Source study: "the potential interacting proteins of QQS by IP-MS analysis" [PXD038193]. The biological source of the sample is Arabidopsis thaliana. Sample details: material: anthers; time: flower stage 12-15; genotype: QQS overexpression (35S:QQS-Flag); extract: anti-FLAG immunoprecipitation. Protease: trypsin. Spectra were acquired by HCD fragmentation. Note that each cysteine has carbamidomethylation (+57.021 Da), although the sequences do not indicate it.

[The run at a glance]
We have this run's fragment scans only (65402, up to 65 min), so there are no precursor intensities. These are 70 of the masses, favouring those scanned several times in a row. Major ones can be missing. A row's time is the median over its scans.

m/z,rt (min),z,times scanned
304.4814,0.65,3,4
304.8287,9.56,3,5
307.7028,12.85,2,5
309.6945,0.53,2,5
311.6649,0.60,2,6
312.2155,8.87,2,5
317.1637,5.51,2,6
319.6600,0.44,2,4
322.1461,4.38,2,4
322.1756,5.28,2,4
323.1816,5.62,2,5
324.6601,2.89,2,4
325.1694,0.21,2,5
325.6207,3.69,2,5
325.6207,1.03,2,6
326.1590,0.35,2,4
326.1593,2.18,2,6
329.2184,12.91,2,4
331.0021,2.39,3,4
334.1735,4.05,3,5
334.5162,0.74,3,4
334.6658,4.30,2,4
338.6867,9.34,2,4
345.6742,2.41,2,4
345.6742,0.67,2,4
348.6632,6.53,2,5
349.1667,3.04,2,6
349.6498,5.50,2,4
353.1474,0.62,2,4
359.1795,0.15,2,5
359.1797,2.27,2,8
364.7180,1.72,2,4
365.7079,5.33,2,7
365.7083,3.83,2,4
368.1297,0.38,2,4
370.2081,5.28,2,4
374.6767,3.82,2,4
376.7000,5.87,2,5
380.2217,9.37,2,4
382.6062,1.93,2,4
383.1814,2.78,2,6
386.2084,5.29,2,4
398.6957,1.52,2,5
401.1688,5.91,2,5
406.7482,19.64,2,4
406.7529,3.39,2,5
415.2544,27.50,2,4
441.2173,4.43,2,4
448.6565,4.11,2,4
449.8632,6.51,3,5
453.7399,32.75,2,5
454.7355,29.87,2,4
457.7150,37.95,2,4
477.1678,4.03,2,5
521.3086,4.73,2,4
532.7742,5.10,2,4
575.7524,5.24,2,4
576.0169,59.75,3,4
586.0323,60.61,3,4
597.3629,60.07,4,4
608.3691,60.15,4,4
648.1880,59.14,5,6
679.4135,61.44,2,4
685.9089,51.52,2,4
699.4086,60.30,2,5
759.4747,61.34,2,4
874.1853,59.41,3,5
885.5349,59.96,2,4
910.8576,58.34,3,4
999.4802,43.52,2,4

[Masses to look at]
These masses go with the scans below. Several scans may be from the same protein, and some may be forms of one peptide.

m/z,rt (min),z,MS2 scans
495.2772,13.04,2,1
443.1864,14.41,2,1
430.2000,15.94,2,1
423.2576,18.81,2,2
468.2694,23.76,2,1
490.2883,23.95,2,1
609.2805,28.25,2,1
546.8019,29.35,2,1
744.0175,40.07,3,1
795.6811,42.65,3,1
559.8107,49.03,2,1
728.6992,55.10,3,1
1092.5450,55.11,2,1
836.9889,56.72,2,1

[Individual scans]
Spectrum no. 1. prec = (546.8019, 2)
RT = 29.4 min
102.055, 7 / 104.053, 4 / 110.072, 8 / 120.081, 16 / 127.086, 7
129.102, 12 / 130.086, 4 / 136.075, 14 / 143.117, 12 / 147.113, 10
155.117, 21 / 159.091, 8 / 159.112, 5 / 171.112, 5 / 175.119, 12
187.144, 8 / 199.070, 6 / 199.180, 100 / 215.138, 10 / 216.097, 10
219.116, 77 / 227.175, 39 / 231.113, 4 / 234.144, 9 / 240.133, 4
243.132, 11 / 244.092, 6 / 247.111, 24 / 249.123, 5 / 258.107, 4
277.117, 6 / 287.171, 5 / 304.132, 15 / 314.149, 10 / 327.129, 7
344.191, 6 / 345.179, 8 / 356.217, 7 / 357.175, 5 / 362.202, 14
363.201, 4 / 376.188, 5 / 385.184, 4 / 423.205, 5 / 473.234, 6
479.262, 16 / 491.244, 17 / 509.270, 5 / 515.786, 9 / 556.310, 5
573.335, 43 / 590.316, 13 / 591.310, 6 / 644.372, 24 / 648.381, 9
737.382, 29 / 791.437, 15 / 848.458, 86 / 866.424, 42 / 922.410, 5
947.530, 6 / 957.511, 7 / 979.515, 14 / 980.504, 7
Top hit: ILEFVEQSK
Chance of being right: 0.99
Protein: Pentatricopeptide repeat-containing protein At4g35850, mitochondrial (At4g35850, Q8VYR5)
Assignments: 102.055 [immonium E], 120.081 [immonium F], 129.102 [y1-H2O], 130.086 [y1-NH3], 147.113 [y1], 199.180 [a2], 227.175 [b2], 234.144 [y2], 344.191 [y3-H2O], 345.179 [y3-NH3], 356.217 [b3], 357.175 [int. VEQ], 362.202 [y3], 376.188 [int. EFV], 473.234 [y4-H2O], 491.244 [y4], 590.316 [y5], 737.382 [y6], 866.424 [y7], 979.515 [y8]

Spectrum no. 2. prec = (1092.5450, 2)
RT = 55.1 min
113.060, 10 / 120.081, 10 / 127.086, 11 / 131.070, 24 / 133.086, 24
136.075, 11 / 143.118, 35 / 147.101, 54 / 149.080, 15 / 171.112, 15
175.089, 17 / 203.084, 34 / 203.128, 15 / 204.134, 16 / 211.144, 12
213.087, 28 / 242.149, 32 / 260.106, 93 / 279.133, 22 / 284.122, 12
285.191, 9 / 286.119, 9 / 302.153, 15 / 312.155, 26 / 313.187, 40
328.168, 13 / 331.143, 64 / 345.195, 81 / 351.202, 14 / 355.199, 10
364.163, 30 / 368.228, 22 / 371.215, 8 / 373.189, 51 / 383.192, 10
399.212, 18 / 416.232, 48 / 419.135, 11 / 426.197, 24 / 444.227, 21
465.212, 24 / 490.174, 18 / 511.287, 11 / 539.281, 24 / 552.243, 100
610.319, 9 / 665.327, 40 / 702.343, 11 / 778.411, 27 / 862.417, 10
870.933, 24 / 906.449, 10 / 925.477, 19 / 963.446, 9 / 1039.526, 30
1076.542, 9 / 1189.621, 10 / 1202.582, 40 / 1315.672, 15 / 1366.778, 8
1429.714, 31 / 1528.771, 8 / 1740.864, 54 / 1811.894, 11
Top hit: AMGIAPDVNLYNFLISTCGK
Chance of being right: 0.99
Protein: Pentatricopeptide repeat-containing protein At4g35850, mitochondrial (At4g35850, Q8VYR5)
Assignments: 120.081 [immonium F], 136.075 [immonium Y], 143.118 [int. GI-CO], 171.112 [int. GI], 175.089 [a2], 203.084 [b2], 204.134 [y2], 213.087 [int. PD], 242.149 [int. GIA], 260.106 [b3], 284.122 [int. APD], 302.153 [int. MGI], 312.155 [int. PDV], 345.195 [a4], 364.163 [y3], 373.189 [b4], 383.192 [int. APDV], 416.232 [a5], 426.197 [int. PDVN], 444.227 [b5], 465.212 [y4], 539.281 [int. PDVNL], 552.243 [y5], 665.327 [y6], 702.343 [int. PDVNLY], 778.411 [y7], 862.417 [y15-NH3²⁺], 870.933 [y15²⁺], 906.449 [y16²⁺], 925.477 [y8], 1039.526 [y9], 1202.582 [y10], 1315.672 [y11], 1429.714 [y12], 1528.771 [y13], 1740.864 [y15], 1811.894 [y16]

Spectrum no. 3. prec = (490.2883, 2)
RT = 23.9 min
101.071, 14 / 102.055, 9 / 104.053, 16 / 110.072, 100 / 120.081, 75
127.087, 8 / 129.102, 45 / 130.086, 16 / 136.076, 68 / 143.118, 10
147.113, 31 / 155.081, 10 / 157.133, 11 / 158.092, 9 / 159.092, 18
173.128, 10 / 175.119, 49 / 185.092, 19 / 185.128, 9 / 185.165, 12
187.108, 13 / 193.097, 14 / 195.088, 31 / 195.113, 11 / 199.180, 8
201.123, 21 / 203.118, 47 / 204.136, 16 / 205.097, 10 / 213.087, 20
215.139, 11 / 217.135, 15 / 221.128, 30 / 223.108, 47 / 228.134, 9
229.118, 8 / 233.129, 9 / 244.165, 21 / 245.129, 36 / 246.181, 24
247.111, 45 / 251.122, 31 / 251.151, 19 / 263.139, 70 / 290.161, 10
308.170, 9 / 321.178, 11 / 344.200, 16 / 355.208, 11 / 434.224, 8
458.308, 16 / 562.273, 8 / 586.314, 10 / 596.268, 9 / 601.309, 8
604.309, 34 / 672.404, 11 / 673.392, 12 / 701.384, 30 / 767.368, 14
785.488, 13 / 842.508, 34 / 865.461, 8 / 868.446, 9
Top hit: HGLVDAVIR
Chance of being right: 0.99
Protein: Uncharacterized protein F17J6.9 (F17J6.9, Q9C6Q0)
Assignments: 110.072 [immonium H], 158.092 [y1-NH3], 175.119 [y1], 195.088 [b2], 290.161 [b3-H2O], 308.170 [b3], 458.308 [y4], 672.404 [y6], 785.488 [y7], 842.508 [y8]

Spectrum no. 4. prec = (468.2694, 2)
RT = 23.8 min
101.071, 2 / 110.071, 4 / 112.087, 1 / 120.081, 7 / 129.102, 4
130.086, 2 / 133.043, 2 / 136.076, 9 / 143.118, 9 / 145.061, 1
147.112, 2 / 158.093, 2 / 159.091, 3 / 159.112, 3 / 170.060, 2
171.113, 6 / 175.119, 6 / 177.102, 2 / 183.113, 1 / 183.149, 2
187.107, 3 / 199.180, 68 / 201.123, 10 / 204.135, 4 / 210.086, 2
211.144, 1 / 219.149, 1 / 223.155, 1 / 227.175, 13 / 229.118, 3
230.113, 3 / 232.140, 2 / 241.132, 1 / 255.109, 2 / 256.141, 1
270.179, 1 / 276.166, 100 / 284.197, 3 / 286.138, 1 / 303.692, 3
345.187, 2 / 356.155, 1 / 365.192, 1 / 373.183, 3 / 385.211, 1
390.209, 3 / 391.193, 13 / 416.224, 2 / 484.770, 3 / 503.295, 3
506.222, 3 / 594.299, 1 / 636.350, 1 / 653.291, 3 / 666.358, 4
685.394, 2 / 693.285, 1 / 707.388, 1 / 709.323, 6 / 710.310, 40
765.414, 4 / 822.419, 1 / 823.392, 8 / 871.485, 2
Top hit: GIVYLGSAR
Chance of being right: 0.90
Protein: Uncharacterized protein F17J6.9 (F17J6.9, Q9C6Q0)
Assignments: 112.087 [immonium R-NH3], 136.076 [immonium Y], 143.118 [a2], 158.093 [y1-NH3], 171.113 [b2], 175.119 [y1], 270.179 [b3], 373.183 [y4-NH3], 390.209 [y4], 503.295 [y5], 666.358 [y6], 765.414 [y7]

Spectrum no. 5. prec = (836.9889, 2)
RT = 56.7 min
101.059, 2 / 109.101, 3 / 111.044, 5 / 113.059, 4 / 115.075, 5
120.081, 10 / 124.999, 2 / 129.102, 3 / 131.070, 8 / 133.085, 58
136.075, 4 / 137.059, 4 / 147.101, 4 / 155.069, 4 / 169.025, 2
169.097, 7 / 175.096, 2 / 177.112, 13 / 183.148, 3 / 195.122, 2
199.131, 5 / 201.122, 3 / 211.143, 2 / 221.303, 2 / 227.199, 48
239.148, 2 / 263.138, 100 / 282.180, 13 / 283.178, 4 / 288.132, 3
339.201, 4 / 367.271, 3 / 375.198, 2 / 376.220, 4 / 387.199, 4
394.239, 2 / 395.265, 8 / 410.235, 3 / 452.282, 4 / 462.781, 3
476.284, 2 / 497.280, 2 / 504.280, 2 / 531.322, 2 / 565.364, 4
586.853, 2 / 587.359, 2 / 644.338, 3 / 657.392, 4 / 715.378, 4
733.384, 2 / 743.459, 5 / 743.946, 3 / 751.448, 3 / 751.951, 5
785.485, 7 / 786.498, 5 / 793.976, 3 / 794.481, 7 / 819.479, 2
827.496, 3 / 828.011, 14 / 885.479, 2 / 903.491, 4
Top hit: AFSVVASALGIPALLPF
Chance of being right: 0.90
Protein: hypothetical protein (AN1_LOCUS26742, A0A654GF01)
Assignments: 120.081 [immonium F], 263.138 [y2], 282.180 [int. IPA], 288.132 [b3-H2O], 339.201 [int. GIPA], 376.220 [y3], 387.199 [b4-H2O], 395.265 [int. IPAL], 476.284 [a5], 504.280 [b5], 644.338 [b7-H2O], 657.392 [y6], 715.378 [b8-H2O], 733.384 [b8], 827.496 [y8], 885.479 [b10-H2O], 903.491 [b10]

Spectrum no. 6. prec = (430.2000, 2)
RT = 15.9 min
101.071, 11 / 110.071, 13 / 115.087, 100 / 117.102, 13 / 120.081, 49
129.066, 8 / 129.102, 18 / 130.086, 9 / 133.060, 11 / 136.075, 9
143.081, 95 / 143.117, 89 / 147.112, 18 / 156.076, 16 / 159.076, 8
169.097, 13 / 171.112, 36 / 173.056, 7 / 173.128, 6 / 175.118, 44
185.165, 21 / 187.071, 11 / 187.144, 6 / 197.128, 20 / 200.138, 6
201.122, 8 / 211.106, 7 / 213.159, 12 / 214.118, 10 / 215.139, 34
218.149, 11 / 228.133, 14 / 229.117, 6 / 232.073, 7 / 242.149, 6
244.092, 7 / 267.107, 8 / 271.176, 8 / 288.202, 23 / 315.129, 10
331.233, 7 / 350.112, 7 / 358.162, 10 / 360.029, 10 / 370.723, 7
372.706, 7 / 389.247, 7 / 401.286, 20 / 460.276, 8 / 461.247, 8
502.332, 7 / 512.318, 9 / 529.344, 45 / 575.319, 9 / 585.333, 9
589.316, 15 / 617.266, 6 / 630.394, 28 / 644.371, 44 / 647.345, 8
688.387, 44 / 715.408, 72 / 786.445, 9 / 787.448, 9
Top hit: EIAFDQH
Chance of being right: 0.25
Protein: Chaperonin 60 subunit alpha 1, chloroplastic (CPN60A1, P21238), if the peptide is right
Assignments: 101.071 [immonium Q], 110.071 [immonium H], 120.081 [immonium F], 156.076 [y1], 215.139 [a2], 267.107 [y2-NH3], 461.247 [b4], 617.266 [y5]

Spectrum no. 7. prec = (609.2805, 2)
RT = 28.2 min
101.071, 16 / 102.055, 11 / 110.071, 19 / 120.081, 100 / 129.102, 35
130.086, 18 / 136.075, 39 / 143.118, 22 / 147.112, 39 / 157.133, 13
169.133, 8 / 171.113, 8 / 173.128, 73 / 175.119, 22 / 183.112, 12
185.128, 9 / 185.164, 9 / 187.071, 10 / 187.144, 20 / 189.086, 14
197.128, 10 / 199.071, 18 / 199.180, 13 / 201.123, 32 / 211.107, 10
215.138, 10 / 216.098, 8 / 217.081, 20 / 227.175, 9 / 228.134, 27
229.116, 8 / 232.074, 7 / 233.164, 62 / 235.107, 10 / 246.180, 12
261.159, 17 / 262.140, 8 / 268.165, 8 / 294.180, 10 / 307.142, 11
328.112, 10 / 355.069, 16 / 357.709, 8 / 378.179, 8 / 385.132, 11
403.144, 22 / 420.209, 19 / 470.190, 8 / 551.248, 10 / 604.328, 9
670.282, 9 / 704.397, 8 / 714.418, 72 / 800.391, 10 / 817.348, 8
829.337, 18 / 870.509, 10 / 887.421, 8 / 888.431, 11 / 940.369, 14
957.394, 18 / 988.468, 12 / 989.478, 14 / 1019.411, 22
Top hit: LFQDYMSADK
Chance of being right: 0.99
Protein: Pentatricopeptide repeat-containing protein At4g35850, mitochondrial (At4g35850, Q8VYR5)
Assignments: 101.071 [immonium Q], 120.081 [immonium F], 129.102 [y1-H2O], 130.086 [y1-NH3], 136.075 [immonium Y], 147.112 [y1], 233.164 [a2], 261.159 [b2], 262.140 [y2], 420.209 [y4], 551.248 [y5], 829.337 [y7], 940.369 [y8-NH3], 957.394 [y8]

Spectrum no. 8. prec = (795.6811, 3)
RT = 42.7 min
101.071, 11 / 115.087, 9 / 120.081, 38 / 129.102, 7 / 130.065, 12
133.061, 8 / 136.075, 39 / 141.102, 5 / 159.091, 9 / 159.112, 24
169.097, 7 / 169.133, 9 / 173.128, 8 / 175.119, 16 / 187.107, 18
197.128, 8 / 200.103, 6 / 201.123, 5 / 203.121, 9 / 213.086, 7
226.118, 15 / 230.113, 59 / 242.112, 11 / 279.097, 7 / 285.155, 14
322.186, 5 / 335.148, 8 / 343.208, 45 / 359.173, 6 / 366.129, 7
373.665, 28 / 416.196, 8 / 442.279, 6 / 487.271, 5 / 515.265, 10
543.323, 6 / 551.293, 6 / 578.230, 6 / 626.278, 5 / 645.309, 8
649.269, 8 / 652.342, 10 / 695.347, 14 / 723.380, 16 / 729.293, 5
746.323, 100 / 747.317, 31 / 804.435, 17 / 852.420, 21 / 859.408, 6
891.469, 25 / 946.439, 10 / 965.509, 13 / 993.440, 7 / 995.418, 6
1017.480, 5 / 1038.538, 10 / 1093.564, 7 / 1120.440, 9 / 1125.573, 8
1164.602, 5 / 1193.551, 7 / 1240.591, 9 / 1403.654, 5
Top hit: LGNPDETYDDFTASLPANECR
Chance of being right: 0.99
Protein: Actin-depolymerizing factor 7 (ADF7, Q67ZM4)
Assignments: 120.081 [immonium F], 136.075 [immonium Y], 175.119 [y1], 285.155 [b3], 335.148 [y2], 373.665 [y6²⁺], 578.230 [y4], 626.278 [b6], 649.269 [y5], 729.293 [y6-NH3], 746.323 [y6], 859.408 [y7], 946.439 [y8], 1017.480 [y9], 1120.440 [b10]

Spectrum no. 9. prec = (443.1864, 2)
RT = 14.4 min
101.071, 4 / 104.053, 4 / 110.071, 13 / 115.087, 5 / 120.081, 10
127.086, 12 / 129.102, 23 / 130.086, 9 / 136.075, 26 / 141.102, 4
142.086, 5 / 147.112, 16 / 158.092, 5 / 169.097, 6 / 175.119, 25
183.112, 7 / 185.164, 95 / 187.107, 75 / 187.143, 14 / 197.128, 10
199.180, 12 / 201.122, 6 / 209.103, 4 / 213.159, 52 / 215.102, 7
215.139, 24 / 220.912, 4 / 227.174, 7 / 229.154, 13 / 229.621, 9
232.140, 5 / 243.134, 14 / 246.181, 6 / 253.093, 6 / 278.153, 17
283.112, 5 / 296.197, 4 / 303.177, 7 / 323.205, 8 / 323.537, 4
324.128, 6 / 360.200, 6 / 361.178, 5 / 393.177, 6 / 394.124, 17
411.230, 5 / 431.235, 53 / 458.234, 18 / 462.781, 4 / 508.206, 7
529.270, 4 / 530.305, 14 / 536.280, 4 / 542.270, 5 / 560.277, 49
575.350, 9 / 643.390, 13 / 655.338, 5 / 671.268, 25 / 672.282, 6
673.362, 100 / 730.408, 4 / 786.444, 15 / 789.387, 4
Top hit: DVYDDMK
Chance of being right: 0.98
Protein: Pentatricopeptide repeat-containing protein At4g35850, mitochondrial (At4g35850, Q8VYR5)
Assignments: 104.053 [immonium M], 129.102 [y1-H2O], 130.086 [y1-NH3], 136.075 [immonium Y], 147.112 [y1], 187.107 [a2], 215.102 [b2], 278.153 [y2], 393.177 [y3], 508.206 [y4], 671.268 [y5]

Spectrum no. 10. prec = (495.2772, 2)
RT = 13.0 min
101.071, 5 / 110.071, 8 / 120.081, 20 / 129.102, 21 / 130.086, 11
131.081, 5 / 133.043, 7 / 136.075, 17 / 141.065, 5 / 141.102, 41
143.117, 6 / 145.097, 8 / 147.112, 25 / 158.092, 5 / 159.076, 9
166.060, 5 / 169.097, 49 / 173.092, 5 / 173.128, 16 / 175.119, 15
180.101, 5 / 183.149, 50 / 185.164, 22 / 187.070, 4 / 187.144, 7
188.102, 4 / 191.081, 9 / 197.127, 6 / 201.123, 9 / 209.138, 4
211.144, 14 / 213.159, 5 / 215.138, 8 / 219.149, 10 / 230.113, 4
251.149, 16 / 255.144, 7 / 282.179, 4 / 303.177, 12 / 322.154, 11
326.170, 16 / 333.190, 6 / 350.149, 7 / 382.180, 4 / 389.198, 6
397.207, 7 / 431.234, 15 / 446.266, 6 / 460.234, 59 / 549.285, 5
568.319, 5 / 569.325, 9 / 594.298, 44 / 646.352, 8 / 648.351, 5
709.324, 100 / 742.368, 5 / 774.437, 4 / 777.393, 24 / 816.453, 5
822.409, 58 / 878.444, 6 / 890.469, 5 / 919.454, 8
Top hit: VLCQSIAAK
Chance of being right: 0.90
Protein: Nuclear pore complex protein NUP160 (NUP160, Q9C811)
Assignments: 101.071 [immonium Q], 129.102 [y1-H2O], 130.086 [y1-NH3], 133.043 [immonium C(cam)], 147.112 [y1], 185.164 [a2], 201.123 [y2-NH3], 213.159 [b2], 389.198 [y7²⁺], 777.393 [y7], 890.469 [y8]
Another precursor seems to contribute: APIDYQGAR [z=2] - 169.097 [b2], 175.119 [y1], 282.179 [b3], 303.177 [y3], 397.207 [b4], 431.234 [y4], 594.298 [y5], 709.324 [y6], 822.409 [y7], 919.454 [y8]

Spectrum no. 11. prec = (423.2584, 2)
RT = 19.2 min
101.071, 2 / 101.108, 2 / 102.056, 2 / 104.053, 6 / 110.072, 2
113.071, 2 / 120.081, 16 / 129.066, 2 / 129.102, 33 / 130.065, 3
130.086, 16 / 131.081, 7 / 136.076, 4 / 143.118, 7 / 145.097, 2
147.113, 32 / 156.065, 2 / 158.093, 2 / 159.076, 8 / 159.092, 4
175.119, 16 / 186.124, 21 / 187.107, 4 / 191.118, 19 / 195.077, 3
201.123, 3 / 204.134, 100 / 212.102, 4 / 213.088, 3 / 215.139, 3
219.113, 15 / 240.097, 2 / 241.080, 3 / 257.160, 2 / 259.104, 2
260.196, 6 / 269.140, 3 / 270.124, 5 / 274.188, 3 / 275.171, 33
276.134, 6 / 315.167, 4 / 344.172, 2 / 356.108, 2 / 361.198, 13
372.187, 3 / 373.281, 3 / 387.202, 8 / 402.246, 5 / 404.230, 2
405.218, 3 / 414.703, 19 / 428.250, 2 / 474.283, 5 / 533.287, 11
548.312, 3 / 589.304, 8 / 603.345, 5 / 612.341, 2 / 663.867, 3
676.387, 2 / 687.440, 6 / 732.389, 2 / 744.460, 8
Top hit: TGSNLLLK
Chance of being right: 0.99
Protein: Pentatricopeptide repeat-containing protein At4g35850, mitochondrial (At4g35850, Q8VYR5)
Assignments: 101.108 [immonium K], 129.102 [y1-H2O], 130.086 [y1-NH3], 131.081 [a2], 147.113 [y1], 159.076 [b2], 260.196 [y2], 373.281 [y3], 687.440 [y6], 744.460 [y7]

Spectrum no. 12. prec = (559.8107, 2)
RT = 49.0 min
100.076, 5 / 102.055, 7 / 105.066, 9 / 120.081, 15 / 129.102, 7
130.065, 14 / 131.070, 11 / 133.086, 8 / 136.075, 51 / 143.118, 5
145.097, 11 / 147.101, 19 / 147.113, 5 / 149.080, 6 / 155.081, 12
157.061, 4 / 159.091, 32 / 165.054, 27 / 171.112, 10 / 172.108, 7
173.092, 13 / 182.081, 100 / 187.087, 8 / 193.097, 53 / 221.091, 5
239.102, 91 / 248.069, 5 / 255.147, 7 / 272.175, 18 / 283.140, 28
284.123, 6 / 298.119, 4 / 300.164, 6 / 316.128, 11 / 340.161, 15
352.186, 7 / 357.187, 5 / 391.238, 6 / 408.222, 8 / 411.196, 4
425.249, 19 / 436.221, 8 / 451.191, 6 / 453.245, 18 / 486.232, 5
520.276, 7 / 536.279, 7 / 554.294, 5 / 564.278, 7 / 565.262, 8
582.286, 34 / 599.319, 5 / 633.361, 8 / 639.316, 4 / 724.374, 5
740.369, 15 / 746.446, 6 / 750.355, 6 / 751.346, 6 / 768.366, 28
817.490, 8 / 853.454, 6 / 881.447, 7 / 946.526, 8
Top hit: ATEALLEMLK
Chance of being right: 0.90
Protein: Pentatricopeptide repeat-containing protein At4g35850, mitochondrial (At4g35850, Q8VYR5)
Assignments: 102.055 [immonium E], 129.102 [y1-H2O], 145.097 [a2], 147.113 [y1], 155.081 [b2-H2O], 173.092 [b2], 284.123 [b3-H2O], 391.238 [y3], 520.276 [y4], 633.361 [y5], 746.446 [y6], 817.490 [y7], 946.526 [y8]

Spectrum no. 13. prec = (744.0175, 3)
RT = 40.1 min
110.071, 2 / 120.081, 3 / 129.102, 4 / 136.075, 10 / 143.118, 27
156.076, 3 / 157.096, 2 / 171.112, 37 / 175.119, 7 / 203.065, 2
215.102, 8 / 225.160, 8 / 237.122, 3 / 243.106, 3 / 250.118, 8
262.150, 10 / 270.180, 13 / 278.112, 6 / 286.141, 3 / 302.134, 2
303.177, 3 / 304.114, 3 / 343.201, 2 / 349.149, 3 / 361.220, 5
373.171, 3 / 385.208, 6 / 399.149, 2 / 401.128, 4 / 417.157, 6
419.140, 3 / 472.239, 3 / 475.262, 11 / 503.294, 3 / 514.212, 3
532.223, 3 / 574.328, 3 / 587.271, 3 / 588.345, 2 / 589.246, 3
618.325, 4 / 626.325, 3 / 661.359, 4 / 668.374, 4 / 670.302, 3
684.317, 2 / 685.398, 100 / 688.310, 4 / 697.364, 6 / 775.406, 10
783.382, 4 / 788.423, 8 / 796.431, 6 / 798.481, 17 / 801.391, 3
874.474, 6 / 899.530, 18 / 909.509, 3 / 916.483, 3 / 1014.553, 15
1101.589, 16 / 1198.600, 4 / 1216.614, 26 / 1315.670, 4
Top hit: NYANDLSEYNTAVNSVTAQR
Chance of being right: 0.90
Protein: Pentatricopeptide repeat-containing protein At4g35850, mitochondrial (At4g35850, Q8VYR5)
Assignments: 136.075 [immonium Y], 175.119 [y1], 250.118 [a2], 278.112 [b2], 303.177 [y2], 349.149 [b3], 475.262 [y4], 574.328 [y5], 661.359 [y6], 775.406 [y7], 874.474 [y8]

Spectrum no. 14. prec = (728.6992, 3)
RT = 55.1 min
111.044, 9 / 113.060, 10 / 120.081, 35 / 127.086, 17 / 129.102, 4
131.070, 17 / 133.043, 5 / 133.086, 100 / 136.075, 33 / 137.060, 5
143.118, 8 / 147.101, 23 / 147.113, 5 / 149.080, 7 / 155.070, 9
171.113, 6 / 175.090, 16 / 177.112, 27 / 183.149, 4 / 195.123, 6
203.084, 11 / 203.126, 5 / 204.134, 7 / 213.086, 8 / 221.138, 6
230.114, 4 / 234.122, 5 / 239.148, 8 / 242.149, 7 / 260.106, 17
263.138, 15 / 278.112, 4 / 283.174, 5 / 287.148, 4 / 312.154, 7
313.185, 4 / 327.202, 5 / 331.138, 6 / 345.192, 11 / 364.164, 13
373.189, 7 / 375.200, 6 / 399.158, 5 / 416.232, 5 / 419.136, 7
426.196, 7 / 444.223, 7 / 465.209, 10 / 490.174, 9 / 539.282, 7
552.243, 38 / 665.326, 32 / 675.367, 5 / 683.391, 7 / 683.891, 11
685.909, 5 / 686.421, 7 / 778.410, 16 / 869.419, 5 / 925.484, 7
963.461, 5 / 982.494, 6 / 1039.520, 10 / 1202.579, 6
The same neutral mass as scan 2, at another charge and at about the same time. The peaks in common include that scan's y3, y4, y5, y6, y7, y8, y9 and y10.
Top hit: AMGIAPDVNLYNFLISTCGK
Chance of being right: 0.99
Protein: Pentatricopeptide repeat-containing protein At4g35850, mitochondrial (At4g35850, Q8VYR5)
Assignments: 120.081 [immonium F], 129.102 [y1-H2O], 133.043 [immonium C(cam)], 136.075 [immonium Y], 147.113 [y1], 175.090 [a2], 203.084 [b2], 204.134 [y2], 242.149 [int. GIA], 260.106 [b3], 312.154 [int. PDV], 327.202 [int. VNL], 345.192 [a4], 364.164 [y3], 373.189 [b4], 375.200 [int. NFL], 416.232 [a5], 426.196 [int. PDVN], 444.223 [b5], 465.209 [y4], 539.282 [int. PDVNL], 552.243 [y5], 665.326 [y6], 778.410 [y7], 869.419 [b9], 925.484 [y8], 982.494 [b10], 1039.520 [y9], 1202.579 [y10]

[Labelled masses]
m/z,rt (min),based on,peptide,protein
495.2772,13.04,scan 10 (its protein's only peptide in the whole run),VLCQSIAAK,NUP160 (rests on one peptide)
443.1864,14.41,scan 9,DVYDDMK,At4g35850
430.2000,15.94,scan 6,EIAFDQH (only a guess),"CPN60A1, if the peptide is right"
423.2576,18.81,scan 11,TGSNLLLK,At4g35850
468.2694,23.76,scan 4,GIVYLGSAR,F17J6.9
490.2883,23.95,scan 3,HGLVDAVIR,F17J6.9
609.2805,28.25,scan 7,LFQDYMSADK,At4g35850
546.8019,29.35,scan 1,ILEFVEQSK,At4g35850
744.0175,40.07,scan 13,NYANDLSEYNTAVNSVTAQR,At4g35850
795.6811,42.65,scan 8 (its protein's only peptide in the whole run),LGNPDETYDDFTASLPANECR,ADF7 (rests on one peptide)
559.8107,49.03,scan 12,ATEALLEMLK,At4g35850
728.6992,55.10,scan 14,AMGIAPDVNLYNFLISTCGK,At4g35850
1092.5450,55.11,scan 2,AMGIAPDVNLYNFLISTCGK,At4g35850
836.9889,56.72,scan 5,AFSVVASALGIPALLPF,hypothetical protein (A0A654GF01)

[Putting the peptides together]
- Scans 1, 2, 7, 9, 11, 12, 13 and 14: 7 peptides of Pentatricopeptide repeat-containing protein At4g35850, mitochondrial (At4g35850, Q8VYR5). These scans cover residues 36-55, 62-68, 104-123, 205-213, 274-283, 313-322 and 366-373 of its 444 residues.
- Scans 3 and 4: 2 peptides of Uncharacterized protein F17J6.9 (F17J6.9, Q9C6Q0). These scans cover residues 90-98 and 179-187 of its 675 residues.